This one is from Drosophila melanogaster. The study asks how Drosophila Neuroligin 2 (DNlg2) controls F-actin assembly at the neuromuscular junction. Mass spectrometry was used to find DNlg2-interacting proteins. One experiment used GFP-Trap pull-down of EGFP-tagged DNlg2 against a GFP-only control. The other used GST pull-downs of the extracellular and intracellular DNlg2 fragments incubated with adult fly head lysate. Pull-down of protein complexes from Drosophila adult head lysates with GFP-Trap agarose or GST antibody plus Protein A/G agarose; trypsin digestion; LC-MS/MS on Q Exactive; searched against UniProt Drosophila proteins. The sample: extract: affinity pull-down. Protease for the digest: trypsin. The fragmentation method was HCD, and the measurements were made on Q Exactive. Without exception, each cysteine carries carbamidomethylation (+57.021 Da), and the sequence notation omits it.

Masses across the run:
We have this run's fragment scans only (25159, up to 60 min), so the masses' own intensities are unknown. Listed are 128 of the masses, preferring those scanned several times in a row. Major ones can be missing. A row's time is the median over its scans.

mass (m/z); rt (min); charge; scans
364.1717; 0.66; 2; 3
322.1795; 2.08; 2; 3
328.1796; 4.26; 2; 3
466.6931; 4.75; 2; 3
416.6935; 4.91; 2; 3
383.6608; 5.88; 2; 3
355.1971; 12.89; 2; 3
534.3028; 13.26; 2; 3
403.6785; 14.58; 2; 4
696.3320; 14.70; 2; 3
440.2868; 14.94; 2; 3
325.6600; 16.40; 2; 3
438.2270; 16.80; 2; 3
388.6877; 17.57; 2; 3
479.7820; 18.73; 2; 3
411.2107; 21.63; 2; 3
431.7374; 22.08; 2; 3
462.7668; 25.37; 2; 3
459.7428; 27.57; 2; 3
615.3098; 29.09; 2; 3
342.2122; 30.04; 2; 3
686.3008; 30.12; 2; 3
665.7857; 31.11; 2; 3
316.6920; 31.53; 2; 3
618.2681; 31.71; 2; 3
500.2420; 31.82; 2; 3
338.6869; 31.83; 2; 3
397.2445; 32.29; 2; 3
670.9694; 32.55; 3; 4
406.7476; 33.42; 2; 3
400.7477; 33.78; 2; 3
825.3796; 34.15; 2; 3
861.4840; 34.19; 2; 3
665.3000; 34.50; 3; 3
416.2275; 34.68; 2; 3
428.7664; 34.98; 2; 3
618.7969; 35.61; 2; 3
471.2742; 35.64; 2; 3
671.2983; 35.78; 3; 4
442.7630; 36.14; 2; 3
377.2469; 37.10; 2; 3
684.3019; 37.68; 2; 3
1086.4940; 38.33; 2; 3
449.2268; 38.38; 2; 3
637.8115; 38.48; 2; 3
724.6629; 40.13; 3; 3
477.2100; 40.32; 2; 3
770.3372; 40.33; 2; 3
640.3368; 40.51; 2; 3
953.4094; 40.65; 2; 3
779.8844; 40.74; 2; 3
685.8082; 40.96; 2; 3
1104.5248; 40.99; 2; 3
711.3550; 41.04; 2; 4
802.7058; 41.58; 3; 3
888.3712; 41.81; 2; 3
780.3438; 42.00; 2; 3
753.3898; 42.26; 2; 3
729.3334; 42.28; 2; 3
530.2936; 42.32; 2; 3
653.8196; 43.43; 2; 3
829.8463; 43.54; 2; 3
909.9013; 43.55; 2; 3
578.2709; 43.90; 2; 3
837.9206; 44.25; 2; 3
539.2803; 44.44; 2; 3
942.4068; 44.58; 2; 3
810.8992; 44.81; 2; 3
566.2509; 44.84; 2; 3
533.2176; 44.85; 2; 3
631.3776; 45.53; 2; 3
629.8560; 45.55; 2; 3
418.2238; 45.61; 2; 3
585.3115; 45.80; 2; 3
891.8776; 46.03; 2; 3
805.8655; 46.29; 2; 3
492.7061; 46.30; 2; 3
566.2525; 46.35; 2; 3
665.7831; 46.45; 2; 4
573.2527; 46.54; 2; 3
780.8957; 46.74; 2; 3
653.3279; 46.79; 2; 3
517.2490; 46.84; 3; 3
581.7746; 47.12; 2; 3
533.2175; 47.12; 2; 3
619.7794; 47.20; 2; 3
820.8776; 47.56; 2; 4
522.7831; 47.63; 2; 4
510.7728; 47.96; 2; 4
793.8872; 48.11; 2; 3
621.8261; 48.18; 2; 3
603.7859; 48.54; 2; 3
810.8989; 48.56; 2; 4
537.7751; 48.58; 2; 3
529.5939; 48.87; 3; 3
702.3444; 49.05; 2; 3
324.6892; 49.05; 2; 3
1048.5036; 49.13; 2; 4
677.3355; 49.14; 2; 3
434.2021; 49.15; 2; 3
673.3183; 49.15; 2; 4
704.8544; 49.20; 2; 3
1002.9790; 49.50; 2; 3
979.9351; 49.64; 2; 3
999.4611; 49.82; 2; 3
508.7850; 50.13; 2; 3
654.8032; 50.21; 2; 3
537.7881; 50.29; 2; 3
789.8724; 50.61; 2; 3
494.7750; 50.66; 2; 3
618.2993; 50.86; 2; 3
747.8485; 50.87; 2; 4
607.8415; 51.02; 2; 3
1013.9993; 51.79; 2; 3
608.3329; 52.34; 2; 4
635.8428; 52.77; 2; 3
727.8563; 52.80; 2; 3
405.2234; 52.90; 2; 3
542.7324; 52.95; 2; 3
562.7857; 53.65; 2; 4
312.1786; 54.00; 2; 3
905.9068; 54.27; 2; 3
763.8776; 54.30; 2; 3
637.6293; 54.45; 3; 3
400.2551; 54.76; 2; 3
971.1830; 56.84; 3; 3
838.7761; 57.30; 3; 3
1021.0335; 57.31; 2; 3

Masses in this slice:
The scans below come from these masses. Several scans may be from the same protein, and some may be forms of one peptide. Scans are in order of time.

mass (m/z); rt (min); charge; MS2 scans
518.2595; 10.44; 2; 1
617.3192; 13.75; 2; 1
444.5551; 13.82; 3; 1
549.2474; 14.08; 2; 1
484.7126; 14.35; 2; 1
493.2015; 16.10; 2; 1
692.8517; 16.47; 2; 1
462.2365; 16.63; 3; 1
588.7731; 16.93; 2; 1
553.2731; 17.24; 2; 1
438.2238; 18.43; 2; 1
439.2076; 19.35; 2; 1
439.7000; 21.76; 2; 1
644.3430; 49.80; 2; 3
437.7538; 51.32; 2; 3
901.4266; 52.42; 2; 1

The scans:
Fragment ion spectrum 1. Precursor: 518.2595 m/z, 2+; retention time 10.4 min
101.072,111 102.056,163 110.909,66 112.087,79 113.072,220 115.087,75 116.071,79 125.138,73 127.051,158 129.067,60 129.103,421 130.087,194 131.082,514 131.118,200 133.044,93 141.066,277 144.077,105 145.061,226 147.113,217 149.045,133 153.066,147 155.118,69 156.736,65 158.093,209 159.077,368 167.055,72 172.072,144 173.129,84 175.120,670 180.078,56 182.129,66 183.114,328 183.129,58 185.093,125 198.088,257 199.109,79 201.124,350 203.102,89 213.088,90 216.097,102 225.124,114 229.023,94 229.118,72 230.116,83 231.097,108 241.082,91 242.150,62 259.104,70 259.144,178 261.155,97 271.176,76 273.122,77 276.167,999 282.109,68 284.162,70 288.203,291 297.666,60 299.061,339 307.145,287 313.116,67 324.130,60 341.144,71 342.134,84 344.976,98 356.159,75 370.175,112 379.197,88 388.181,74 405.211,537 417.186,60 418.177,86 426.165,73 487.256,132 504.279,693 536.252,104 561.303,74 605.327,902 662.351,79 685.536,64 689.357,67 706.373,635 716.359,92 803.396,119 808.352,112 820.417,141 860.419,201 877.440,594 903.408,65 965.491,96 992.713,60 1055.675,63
Fragment assignments: 175.120: y1 +R | 276.167: y2 +T | 405.211: y3 +E | 504.279: y4 +V | 605.327: y5 +T | 706.373: y6 +T | 820.417: y7 +N | 877.440: y8 +G | 159.077: b2 +AS | 216.097: b3 +G | 158.093: y1-NH3 | 259.144: y2-NH3 | 388.181: y3-NH3 | 487.256: y4-NH3 | 803.396: y7-NH3 | 860.419: y8-NH3 | 141.066: b2-H2O | 198.088: b3-H2O | 313.116: b4-NH3 | 131.082: a2 | 127.051: internal SG-H2O | 144.077: internal GN-CO | 145.061: internal SG | 172.072: internal GN | 173.129: internal TV-CO | 183.114: internal TV-H2O | 185.093: internal TT-H2O | 201.124: internal TV | 203.102: internal TT | 213.088: internal ET-H2O | 229.118: internal VE | 231.097: internal ET | 259.104: internal SGN | 273.122: internal GNT | 102.056: Imm-E | 112.087: Imm-R-NH3
Potential peptides:
  ASGNTTVETR 90%
Protein: Bifunctional purine biosynthesis protein ATIC (BEST:GH11240, Q9VC18)

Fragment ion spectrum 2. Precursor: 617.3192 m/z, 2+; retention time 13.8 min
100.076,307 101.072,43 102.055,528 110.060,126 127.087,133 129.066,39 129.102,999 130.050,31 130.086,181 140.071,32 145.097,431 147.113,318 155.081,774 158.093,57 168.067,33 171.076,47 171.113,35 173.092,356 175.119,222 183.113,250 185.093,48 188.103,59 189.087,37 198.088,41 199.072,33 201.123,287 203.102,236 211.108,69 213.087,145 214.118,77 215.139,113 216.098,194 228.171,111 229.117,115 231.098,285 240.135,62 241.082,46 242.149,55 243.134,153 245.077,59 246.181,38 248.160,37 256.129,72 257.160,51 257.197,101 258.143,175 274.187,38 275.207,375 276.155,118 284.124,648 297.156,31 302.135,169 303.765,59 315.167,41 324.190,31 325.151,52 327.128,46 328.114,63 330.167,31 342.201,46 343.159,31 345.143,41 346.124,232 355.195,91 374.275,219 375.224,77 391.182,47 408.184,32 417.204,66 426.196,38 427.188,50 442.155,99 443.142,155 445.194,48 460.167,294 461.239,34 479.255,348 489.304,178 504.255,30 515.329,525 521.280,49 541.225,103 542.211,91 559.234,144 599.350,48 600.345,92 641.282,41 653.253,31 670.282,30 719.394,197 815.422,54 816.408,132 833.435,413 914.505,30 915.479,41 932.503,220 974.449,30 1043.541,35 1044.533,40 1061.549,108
Fragment assignments: 147.113: y1 +K | 275.207: y2 +K | 374.275: y3 +V | 489.304: y4 +D | 719.394: y6 +TE | 833.435: y7 +N | 932.503: y8 +V | 1061.549: y9 +E | 173.092: b2 +AT | 302.135: b3 +E | 129.102: y1-H2O | 130.086: y1-NH3 | 257.197: y2-H2O | 815.422: y7-H2O | 816.408: y7-NH3 | 915.479: y8-NH3 | 1043.541: y9-H2O | 155.081: b2-H2O | 284.124: b3-H2O | 145.097: a2 | 297.156: internal VNT-H2O | 315.167: internal VNT | 325.151: internal EVN-H2O | 327.128: internal NTE-H2O | 328.114: internal TED-H2O | 330.167: internal TEV | 343.159: internal EVN | 345.143: internal NTE | 346.124: internal TED | 445.194: internal TEDV | 460.167: internal NTED | 102.055: Imm-E
Potential peptides:
  ATEVNTEDVKK 99%
Protein: RuvB-like helicase 2 (rept, Q9V3K3)

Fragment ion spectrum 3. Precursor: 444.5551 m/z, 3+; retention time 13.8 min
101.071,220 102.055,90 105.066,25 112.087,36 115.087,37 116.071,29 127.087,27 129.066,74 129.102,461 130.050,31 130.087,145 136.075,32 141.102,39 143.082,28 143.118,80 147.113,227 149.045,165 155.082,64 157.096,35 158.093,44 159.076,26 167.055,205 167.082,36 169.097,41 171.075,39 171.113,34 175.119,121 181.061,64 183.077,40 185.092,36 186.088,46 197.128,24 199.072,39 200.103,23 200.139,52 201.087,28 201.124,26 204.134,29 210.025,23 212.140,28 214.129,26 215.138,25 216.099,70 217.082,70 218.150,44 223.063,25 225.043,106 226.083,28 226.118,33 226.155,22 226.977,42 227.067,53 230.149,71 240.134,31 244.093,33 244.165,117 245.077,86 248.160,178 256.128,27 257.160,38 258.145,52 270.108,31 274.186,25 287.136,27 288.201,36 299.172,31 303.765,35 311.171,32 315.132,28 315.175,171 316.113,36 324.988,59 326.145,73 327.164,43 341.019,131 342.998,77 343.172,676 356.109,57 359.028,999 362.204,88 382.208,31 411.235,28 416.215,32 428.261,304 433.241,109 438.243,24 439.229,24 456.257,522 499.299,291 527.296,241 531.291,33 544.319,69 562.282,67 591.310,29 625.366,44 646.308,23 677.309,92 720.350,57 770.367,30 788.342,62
Fragment assignments: 147.113: y1 +K | 248.160: y2 +T | 362.204: y3 +N | 433.241: y4 +A | 562.282: y5 +E | 677.309: y6 +D | 214.129: b2 +RG | 343.172: b3 +E | 456.257: b4 +L | 527.296: b5 +A | 129.102: y1-H2O | 130.087: y1-NH3 | 230.149: y2-H2O | 116.071: y2-NH3 2+ | 416.215: y4-NH3 | 788.342: y7-NH3 | 326.145: b3-NH3 | 438.243: b4-H2O | 439.229: b4-NH3 | 315.175: a3 | 428.261: a4 | 499.299: a5 | 287.136: internal ANT | 315.132: internal AQD | 316.113: internal DEA | 101.071: Imm-Q | 102.055: Imm-E | 112.087: Imm-R-NH3
Potential peptides:
  RGELAQDEANTK 99%
Protein: ATP synthase subunit gamma, mitochondrial (ATPsyngamma, O01666)

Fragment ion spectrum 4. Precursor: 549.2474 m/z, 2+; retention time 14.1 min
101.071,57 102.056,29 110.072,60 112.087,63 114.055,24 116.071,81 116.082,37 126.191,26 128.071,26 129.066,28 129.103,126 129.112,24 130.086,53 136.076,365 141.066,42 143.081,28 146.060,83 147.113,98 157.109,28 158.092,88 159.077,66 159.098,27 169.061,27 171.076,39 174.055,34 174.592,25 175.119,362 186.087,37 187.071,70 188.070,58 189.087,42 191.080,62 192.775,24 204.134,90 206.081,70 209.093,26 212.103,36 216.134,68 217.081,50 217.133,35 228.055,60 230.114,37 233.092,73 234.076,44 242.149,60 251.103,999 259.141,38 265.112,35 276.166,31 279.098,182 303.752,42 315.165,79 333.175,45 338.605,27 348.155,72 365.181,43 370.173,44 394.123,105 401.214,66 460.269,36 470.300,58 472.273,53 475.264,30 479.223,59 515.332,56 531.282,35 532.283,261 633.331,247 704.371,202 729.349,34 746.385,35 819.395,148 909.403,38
Fragment assignments: 175.119: y1 +R | 276.166: y2 +T | 475.264: y4 +AQ | 532.283: y5 +G | 633.331: y6 +T | 704.371: y7 +A | 819.395: y8 +D | 279.098: b2 +DY | 394.123: b3 +D | 157.109: y1-H2O | 158.092: y1-NH3 | 259.141: y2-NH3 | 251.103: a2 | 129.066: internal GA | 141.066: internal TG-H2O | 159.077: internal TG | 187.071: internal DA | 212.103: internal QT-H2O | 230.114: internal QT | 101.071: Imm-Q | 112.087: Imm-R-NH3 | 129.112: Imm-R | 136.076: Imm-Y
Potential peptides:
  DYDATGAQTR 99%
Protein: RuvB-like helicase 2 (rept, Q9V3K3)

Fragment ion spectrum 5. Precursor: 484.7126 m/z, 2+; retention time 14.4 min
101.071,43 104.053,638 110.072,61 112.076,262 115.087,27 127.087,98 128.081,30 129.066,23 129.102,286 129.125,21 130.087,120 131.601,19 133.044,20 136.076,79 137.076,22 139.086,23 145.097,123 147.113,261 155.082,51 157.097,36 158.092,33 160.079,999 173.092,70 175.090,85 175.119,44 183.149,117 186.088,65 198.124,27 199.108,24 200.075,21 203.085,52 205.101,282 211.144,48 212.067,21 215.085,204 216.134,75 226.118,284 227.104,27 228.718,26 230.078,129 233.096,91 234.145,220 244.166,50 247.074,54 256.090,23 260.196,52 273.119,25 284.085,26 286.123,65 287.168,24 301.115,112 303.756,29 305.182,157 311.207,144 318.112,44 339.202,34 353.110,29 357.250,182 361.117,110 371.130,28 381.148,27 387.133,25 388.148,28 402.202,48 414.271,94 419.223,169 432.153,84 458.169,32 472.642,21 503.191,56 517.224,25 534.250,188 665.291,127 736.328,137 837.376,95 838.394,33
Fragment assignments: 147.113: y1 +K | 234.145: y2 +S | 305.182: y3 +A | 419.223: y4 +N | 534.250: y5 +D | 665.291: y6 +M | 736.328: y7 +A | 837.376: y8 +T | 233.096: b2 +MT | 129.102: y1-H2O | 130.087: y1-NH3 | 216.134: y2-H2O | 287.168: y3-H2O | 402.202: y4-NH3 | 517.224: y5-NH3 | 215.085: b2-H2O | 286.123: b3-H2O | 205.101: a2 | 273.119: internal NAS | 301.115: internal DNA | 318.112: internal AMD | 361.117: internal MDN | 388.148: internal DNAS | 432.153: internal AMDN | 104.053: Imm-M
Potential peptides:
  MTAMDNASK 99%
Protein: ATP synthase subunit gamma, mitochondrial (ATPsyngamma, O01666)

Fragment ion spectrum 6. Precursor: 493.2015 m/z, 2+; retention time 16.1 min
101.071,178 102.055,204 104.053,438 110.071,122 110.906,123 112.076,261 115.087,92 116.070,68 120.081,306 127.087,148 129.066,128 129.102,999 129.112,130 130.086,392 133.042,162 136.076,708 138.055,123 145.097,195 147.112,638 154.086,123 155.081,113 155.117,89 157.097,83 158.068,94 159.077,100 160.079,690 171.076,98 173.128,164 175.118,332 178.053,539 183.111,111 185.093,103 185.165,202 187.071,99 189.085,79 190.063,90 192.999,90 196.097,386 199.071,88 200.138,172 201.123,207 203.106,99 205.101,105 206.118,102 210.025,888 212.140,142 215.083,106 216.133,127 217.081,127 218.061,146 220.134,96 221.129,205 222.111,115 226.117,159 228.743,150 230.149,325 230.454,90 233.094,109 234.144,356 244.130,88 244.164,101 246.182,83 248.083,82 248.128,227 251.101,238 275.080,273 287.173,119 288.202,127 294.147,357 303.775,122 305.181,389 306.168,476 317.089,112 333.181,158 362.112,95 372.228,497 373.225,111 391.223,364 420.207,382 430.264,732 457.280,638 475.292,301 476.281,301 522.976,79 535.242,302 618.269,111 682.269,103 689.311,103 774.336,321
Compared with scan 5, this peptide measures about 16.98 Da heavier. Shared peaks include scan 5's b2, y1, y2 and y3. Moved by the same mass: scan 5's y6 to 682.269.
Fragment assignments: 147.112: y1 +K | 234.144: y2 +S | 305.181: y3 +A | 420.207: y4 +N(+0.98) | 682.269: y6 +M(+15.99)D | 233.094: b2 +MT | 129.102: y1-H2O | 130.086: y1-NH3 | 216.133: y2-H2O | 287.173: y3-H2O | 618.269: y6-CH4SO | 689.311: y7-CH4SO | 215.083: b2-H2O | 205.101: a2 | 104.053: Imm-M
Potential peptides:
  MTAM(+15.99)DN(+0.98)ASK 98%
Protein: ATP synthase subunit gamma, mitochondrial (ATPsyngamma, O01666)

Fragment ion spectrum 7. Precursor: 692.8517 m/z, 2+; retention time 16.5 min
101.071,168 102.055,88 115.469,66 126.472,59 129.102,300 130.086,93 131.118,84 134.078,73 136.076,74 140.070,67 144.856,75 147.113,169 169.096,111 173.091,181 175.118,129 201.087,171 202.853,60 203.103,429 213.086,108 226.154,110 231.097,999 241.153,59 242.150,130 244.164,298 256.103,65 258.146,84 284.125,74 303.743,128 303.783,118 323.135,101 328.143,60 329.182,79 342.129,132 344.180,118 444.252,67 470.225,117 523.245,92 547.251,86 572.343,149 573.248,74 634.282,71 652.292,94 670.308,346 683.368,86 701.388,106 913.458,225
Fragment assignments: 147.113: y1 +K | 244.164: y2 +P | 444.252: y4 +AE | 572.343: y5 +K | 701.388: y6 +E | 913.458: y8 +PD | 231.097: b2 +TE | 344.180: b3 +I | 129.102: y1-H2O | 130.086: y1-NH3 | 226.154: y2-H2O | 683.368: y6-H2O | 213.086: b2-H2O | 203.103: a2 | 173.091: internal AE-CO | 201.087: internal AE | 242.150: internal IQ | 258.146: internal EK | 329.182: internal EKA | 342.129: internal PDE | 470.225: internal PDEK | 670.308: internal PDEKAE | 101.071: Imm-Q | 102.055: Imm-E
Potential peptides:
  TEIQPDEKAEPK 99%
Protein: ATP synthase subunit gamma, mitochondrial (ATPsyngamma, O01666)

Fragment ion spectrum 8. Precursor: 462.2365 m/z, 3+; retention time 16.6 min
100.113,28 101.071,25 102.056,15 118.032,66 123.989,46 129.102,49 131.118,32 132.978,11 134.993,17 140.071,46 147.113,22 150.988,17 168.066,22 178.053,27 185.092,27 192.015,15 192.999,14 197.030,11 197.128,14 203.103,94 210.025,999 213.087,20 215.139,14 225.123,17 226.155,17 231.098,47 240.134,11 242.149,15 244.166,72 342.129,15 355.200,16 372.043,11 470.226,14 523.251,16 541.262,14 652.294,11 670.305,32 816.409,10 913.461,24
The same neutral mass as scan 7, at another charge and at about the same time. Recurring here: scan 7's b2, y1, y2 and y8.
Fragment assignments: 147.113: y1 +K | 244.166: y2 +P | 816.409: y7 | 913.461: y8 +P | 231.098: b2 +TE | 129.102: y1-H2O | 226.155: y2-H2O | 355.200: y3-H2O | 213.087: b2-H2O | 203.103: a2 | 101.071: Imm-Q | 102.056: Imm-E
Potential peptides:
  TEIQPDEKAEPK 90%
Protein: ATP synthase subunit gamma, mitochondrial (ATPsyngamma, O01666)

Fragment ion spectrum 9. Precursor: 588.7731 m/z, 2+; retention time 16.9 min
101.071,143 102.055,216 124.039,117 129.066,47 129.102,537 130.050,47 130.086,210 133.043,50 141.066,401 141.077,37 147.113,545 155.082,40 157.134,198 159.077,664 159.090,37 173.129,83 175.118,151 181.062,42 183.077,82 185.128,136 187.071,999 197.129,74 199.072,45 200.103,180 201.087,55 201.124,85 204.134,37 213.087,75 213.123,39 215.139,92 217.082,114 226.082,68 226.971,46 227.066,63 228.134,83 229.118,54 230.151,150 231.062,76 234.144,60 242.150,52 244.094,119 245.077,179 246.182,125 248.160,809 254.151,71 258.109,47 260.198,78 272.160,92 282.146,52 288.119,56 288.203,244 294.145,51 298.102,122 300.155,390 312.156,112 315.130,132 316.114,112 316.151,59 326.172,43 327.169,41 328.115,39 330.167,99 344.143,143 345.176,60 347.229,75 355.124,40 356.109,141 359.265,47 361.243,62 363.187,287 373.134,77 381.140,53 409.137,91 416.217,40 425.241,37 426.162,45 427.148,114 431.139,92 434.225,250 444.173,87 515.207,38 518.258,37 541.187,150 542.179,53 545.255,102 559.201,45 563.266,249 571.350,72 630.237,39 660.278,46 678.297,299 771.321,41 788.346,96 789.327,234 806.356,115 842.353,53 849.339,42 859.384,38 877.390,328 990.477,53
Fragment assignments: 147.113: y1 +K | 248.160: y2 +T | 363.187: y3 +N(+0.98) | 434.225: y4 +A | 563.266: y5 +E | 678.297: y6 +D | 806.356: y7 +Q | 877.390: y8 +A | 990.477: y9 +L | 187.071: b2 +GE | 300.155: b3 +L | 129.102: y1-H2O | 130.086: y1-NH3 | 230.151: y2-H2O | 345.176: y3-H2O | 416.217: y4-H2O | 545.255: y5-H2O | 660.278: y6-H2O | 788.346: y7-H2O | 789.327: y7-NH3 | 859.384: y8-H2O | 282.146: b3-H2O | 159.077: a2 | 272.160: a3 | 157.134: internal LA-CO | 183.077: internal EA-H2O | 185.128: internal LA | 199.072: internal N(+0.98)T-H2O | 200.103: internal AQ | 201.087: internal EA | 217.082: internal N(+0.98)T | 227.066: internal DE-H2O | 244.094: internal QD | 245.077: internal DE | 288.119: internal AN(+0.98)T | 298.102: internal DEA-H2O | 315.130: internal AQD | 316.114: internal DEA | 355.124: internal QDE-H2O | 373.134: internal QDE | 431.139: internal DEAN(+0.98) | 444.173: internal AQDE | 101.071: Imm-Q | 102.055: Imm-E
Potential peptides:
  GELAQDEAN(+0.98)TK 99%
Protein: ATP synthase subunit gamma, mitochondrial (ATPsyngamma, O01666)

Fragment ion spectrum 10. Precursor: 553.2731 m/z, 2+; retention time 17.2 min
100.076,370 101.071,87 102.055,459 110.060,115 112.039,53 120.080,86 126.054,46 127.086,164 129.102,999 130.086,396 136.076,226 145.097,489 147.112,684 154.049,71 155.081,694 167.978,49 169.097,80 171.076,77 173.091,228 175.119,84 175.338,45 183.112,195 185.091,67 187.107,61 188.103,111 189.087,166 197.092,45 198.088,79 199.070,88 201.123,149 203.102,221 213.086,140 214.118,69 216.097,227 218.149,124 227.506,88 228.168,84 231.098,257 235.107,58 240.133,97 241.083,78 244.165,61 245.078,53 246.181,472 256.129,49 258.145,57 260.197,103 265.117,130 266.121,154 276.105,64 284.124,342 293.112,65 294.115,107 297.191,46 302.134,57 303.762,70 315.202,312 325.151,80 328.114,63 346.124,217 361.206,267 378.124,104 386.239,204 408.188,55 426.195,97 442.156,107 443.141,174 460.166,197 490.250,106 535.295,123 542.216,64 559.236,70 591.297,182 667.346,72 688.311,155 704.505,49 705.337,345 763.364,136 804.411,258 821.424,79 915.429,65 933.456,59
Relative to scan 2, this peptide measures about 128.09 Da lighter. The peaks in common include that scan's b2, b3 and y1. Shifted by that mass: that scan's y3 to 246.181 (y2 here), y4 to 361.206 (y3 here), y6 to 591.297 (y5 here), y7 to 705.337 (y6 here), y8 to 804.411 (y7 here).
Fragment assignments: 147.112: y1 +K | 246.181: y2 +V | 361.206: y3 +D | 490.250: y4 +E | 591.297: y5 +T | 705.337: y6 +N | 804.411: y7 +V | 933.456: y8 +E | 173.091: b2 +AT | 302.134: b3 +E | 129.102: y1-H2O | 130.086: y1-NH3 | 228.168: y2-H2O | 688.311: y6-NH3 | 915.429: y8-H2O | 155.081: b2-H2O | 284.124: b3-H2O | 145.097: a2 | 328.114: internal TED-H2O | 346.124: internal TED | 460.166: internal NTED | 102.055: Imm-E
Potential peptides:
  ATEVNTEDVK 99%
Protein: RuvB-like helicase 2 (rept, Q9V3K3)

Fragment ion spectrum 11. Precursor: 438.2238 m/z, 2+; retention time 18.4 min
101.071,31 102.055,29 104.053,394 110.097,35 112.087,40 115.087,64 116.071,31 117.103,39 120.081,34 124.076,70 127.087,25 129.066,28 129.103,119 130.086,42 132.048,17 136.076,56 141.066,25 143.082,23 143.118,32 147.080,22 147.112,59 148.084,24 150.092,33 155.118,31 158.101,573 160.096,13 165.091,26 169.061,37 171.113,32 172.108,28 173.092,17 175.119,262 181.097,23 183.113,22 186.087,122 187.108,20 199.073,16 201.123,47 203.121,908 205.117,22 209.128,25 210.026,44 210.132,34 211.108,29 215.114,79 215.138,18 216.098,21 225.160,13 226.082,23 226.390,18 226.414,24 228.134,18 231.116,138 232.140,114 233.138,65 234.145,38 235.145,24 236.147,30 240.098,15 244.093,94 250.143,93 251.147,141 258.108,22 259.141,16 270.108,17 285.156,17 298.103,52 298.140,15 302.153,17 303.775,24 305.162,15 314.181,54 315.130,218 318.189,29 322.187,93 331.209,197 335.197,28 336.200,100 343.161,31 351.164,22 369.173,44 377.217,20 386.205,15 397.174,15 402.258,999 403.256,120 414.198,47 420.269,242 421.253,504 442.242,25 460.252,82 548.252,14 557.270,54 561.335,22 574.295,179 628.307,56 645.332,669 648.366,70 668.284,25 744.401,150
Fragment assignments: 175.119: y1 +R | 232.140: y2 +G | 331.209: y3 +V | 460.252: y4 +E | 574.295: y5 +N | 645.332: y6 +A | 744.401: y7 +V | 231.116: b2 +MV | 302.153: b3 +A | 215.114: y2-NH3 | 314.181: y3-NH3 | 442.242: y4-H2O | 557.270: y5-NH3 | 628.307: y6-NH3 | 203.121: a2 | 285.156: internal VAN | 315.130: internal ANE | 343.161: internal NEV | 414.198: internal VANE | 102.055: Imm-E | 104.053: Imm-M | 112.087: Imm-R-NH3
Potential peptides:
  MVANEVGR 99%
Protein: ATP synthase subunit gamma, mitochondrial (ATPsyngamma, O01666)

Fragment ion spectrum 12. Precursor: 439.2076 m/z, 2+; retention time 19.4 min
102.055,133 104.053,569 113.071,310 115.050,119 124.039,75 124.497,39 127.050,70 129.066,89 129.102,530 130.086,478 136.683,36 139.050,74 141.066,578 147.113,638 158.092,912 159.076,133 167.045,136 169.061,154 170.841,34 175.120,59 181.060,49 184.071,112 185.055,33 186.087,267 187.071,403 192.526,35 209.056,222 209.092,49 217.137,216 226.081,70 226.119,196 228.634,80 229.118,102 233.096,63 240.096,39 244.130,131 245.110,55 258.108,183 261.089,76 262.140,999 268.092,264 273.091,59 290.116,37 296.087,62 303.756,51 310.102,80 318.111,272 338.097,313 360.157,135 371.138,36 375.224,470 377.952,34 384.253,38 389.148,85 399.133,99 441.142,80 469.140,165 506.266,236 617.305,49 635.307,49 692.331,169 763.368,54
Fragment assignments: 147.113: y1 +K | 262.140: y2 +D | 375.224: y3 +I | 506.266: y4 +M | 635.307: y5 +E | 692.331: y6 +G | 763.368: y7 +A | 186.087: b2 +NA | 129.102: y1-H2O | 130.086: y1-NH3 | 244.130: y2-H2O | 245.110: y2-NH3 | 169.061: b2-NH3 | 226.081: b3-NH3 | 158.092: a2 | 129.066: internal AG | 159.076: internal GE-CO | 187.071: internal GE | 229.118: internal ID | 233.096: internal EM-CO | 240.096: internal AGE-H2O | 258.108: internal AGE | 261.089: internal EM | 318.111: internal GEM | 360.157: internal MID | 389.148: internal AGEM | 102.055: Imm-E | 104.053: Imm-M
Potential peptides:
  NAGEMIDK 99%
Protein: ATP synthase subunit gamma, mitochondrial (ATPsyngamma, O01666)

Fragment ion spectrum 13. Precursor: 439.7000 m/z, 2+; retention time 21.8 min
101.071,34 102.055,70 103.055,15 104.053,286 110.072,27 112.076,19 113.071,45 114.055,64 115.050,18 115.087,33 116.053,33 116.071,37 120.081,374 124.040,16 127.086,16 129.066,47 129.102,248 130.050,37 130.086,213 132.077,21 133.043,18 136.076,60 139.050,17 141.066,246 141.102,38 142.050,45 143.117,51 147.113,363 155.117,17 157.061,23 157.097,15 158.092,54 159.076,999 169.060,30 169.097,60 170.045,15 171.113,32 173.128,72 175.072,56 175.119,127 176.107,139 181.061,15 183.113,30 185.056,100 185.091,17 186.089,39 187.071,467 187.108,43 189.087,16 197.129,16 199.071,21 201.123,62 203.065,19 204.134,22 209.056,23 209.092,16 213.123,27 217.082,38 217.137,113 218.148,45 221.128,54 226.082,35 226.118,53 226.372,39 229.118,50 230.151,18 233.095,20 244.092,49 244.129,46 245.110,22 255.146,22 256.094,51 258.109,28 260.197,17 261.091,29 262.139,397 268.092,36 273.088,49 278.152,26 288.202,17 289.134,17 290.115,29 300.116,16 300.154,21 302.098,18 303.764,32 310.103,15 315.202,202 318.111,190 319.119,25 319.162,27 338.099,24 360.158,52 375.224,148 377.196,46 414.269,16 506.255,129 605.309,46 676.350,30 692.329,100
Relative to scan 12, this peptide measures about 0.98 Da heavier. Shared peaks include scan 12's y1, y2, y3 and y6. Shifted by that mass: that scan's b2 to 187.071.
Fragment assignments: 147.113: y1 +K | 262.139: y2 +D | 375.224: y3 +I | 692.329: y6 +GEM | 187.071: b2 +N(+0.98)A | 244.092: b3 +G | 129.102: y1-H2O | 130.086: y1-NH3 | 244.129: y2-H2O | 245.110: y2-NH3 | 169.060: b2-H2O | 170.045: b2-NH3 | 226.082: b3-H2O | 159.076: a2 | 101.071: internal AG-CO | 129.066: internal AG | 201.123: internal ID-CO | 229.118: internal ID | 233.095: internal EM-CO | 258.109: internal AGE | 261.091: internal EM | 318.111: internal GEM | 360.158: internal MID | 102.055: Imm-E | 104.053: Imm-M
Potential peptides:
  N(+0.98)AGEMIDK 98%
Protein: ATP synthase subunit gamma, mitochondrial (ATPsyngamma, O01666)

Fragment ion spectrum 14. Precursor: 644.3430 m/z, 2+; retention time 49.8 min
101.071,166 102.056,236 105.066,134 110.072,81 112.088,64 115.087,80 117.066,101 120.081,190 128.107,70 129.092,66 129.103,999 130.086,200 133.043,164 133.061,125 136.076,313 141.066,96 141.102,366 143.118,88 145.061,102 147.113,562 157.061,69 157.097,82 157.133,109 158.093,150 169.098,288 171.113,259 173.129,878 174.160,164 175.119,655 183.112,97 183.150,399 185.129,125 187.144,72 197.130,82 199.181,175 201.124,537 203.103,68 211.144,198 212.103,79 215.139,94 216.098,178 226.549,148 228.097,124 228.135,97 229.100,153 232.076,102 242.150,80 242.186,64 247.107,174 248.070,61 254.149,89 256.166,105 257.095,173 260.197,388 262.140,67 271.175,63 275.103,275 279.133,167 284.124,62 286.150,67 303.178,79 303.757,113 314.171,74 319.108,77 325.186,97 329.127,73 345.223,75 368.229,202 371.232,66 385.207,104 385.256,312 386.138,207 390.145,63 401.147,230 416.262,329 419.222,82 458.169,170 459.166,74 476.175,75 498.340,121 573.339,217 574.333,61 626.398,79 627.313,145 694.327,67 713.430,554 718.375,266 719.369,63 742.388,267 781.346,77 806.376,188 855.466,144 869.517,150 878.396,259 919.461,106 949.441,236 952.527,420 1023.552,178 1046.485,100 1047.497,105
Fragment assignments: 175.119: y1 +R | 385.256: y3 +PL | 498.340: y4 +L | 626.398: y5 +Q | 713.430: y6 +S | 869.517: y8 +GV | 275.103: b2 +(-17.03)-QY | 476.175: b5 +GSG | 158.093: y1-NH3 | 271.175: y2-NH3 | 368.229: y3-NH3 | 257.095: b2-H2O | 401.147: b4-H2O | 458.169: b5-H2O | 247.107: a2 | 101.071: Imm-Q | 112.088: Imm-R-NH3 | 136.076: Imm-Y
Potential peptides:
  (-17.03)-QYGSGVSQLPLR 90%
Protein: Bifunctional purine biosynthesis protein ATIC (BEST:GH11240, Q9VC18)

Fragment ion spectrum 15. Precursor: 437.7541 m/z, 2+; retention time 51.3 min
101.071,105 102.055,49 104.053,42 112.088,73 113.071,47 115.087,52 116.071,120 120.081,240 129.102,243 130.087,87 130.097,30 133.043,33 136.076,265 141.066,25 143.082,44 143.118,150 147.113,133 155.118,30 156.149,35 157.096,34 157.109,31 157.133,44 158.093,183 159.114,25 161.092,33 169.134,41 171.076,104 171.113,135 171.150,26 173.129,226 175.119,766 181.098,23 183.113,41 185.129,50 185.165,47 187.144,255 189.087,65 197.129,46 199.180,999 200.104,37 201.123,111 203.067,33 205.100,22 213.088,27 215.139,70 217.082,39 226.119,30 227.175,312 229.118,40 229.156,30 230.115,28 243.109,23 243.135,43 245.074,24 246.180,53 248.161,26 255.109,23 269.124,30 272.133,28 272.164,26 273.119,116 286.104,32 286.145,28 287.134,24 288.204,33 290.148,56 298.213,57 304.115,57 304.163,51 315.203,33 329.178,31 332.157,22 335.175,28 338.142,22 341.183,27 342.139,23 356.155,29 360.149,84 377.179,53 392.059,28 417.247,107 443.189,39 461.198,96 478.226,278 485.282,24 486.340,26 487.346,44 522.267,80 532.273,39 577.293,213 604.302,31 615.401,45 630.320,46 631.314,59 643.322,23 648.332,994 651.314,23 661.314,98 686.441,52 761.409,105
Fragment assignments: 175.119: y1 +R | 290.148: y2 +D | 377.179: y3 +S | 478.226: y4 +T | 577.293: y5 +V | 648.332: y6 +A | 761.409: y7 +I | 227.175: b2 +LI | 298.213: b3 +A | 157.109: y1-H2O | 158.093: y1-NH3 | 272.133: y2-H2O | 273.119: y2-NH3 | 360.149: y3-NH3 | 461.198: y4-NH3 | 630.320: y6-H2O | 199.180: a2 | 143.118: internal AV-CO | 157.133: internal IA-CO | 161.092: internal TS-CO | 171.076: internal TS-H2O | 171.113: internal AV | 173.129: internal VT-CO | 183.113: internal VT-H2O | 185.129: internal IA | 189.087: internal TS | 201.123: internal VT | 203.067: internal SD | 286.104: internal TSD-H2O | 304.115: internal TSD | 112.088: Imm-R-NH3
Potential peptides:
  LIAVTSDR 99%
Protein: ATP synthase subunit gamma, mitochondrial (ATPsyngamma, O01666)

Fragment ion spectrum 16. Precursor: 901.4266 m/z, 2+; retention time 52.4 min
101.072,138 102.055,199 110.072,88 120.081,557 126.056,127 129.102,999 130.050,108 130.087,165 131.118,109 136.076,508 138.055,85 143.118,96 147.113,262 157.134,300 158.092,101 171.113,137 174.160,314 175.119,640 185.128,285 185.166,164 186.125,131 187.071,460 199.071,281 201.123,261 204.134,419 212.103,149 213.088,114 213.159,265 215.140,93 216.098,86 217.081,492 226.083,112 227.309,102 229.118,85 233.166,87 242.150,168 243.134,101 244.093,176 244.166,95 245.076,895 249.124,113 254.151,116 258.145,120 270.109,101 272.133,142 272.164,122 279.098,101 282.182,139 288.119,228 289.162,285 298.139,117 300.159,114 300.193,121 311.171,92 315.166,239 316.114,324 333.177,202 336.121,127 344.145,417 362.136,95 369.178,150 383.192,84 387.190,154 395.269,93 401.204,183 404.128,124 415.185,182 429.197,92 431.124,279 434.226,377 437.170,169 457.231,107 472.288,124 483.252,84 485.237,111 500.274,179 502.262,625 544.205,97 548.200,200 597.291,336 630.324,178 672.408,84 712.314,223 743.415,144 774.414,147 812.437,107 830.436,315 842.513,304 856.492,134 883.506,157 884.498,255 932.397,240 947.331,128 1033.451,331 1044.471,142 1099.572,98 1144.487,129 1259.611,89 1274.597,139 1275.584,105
Fragment assignments: 147.113: y1 +K | 204.134: y2 +G | 333.177: y3 +E | 434.226: y4 +T | 597.291: y5 +Y | 712.314: y6 +D | 932.397: y8 +GY | 1033.451: y9 +T | 1274.597: y11 +LQ | 185.128: b2 +IA | 300.159: b3 +N(+0.98) | 429.197: b4 +E | 129.102: y1-H2O | 130.087: y1-NH3 | 186.125: y2-H2O | 315.166: y3-H2O | 1144.487: y10-NH3 | 157.134: a2 | 272.164: a3 | 401.204: a4 | 270.109: internal TEG-H2O | 288.119: internal TEG | 316.114: internal AN(+0.98)E | 336.121: internal GYD | 344.145: internal N(+0.98)EV | 415.185: internal AN(+0.98)EV | 437.170: internal TGYD | 457.231: internal N(+0.98)EVL | 101.072: Imm-Q | 102.055: Imm-E | 136.076: Imm-Y
Potential peptides:
  IAN(+0.98)EVLQTGYDYTEGK 99%
Protein: ATP synthase subunit gamma, mitochondrial (ATPsyngamma, O01666)

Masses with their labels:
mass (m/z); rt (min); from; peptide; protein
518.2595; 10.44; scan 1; ASGNTTVETR; Bifunctional purine biosynthesis protein ATIC (Q9VC18)
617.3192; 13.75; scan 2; ATEVNTEDVKK; rept
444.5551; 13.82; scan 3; RGELAQDEANTK; ATPsyngamma
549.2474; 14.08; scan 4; DYDATGAQTR; rept
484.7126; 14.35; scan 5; MTAMDNASK; ATPsyngamma
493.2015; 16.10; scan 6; MTAM(+15.99)DN(+0.98)ASK; ATPsyngamma
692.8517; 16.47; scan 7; TEIQPDEKAEPK; ATPsyngamma
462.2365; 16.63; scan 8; TEIQPDEKAEPK; ATPsyngamma
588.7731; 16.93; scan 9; GELAQDEAN(+0.98)TK; ATPsyngamma
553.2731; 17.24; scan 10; ATEVNTEDVK; rept
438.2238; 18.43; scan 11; MVANEVGR; ATPsyngamma
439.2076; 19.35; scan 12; NAGEMIDK; ATPsyngamma
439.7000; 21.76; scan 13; N(+0.98)AGEMIDK; ATPsyngamma
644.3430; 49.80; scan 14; (-17.03)-QYGSGVSQLPLR; Bifunctional purine biosynthesis protein ATIC (Q9VC18)
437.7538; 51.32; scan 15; LIAVTSDR; ATPsyngamma
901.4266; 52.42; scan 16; IAN(+0.98)EVLQTGYDYTEGK; ATPsyngamma

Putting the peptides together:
- Scans 1 and 14: 2 peptides of Bifunctional purine biosynthesis protein ATIC (BEST:GH11240, Q9VC18). These scans cover residues 160-169 and 194-205 of its 590 residues.
- Scans 2, 4 and 10: 3 peptides of RuvB-like helicase 2 (rept, Q9V3K3). These scans cover residues 210-219 and 414-424 of its 481 residues.
- Scans 3, 5, 6, 7, 8, 9, 11, 12, 13, 15 and 16: 8 peptides of ATP synthase subunit gamma, mitochondrial (ATPsyngamma, O01666). These scans cover residues 81-92, 95-102, 117-128, 150-157, 168-183 and 253-269 of its 297 residues.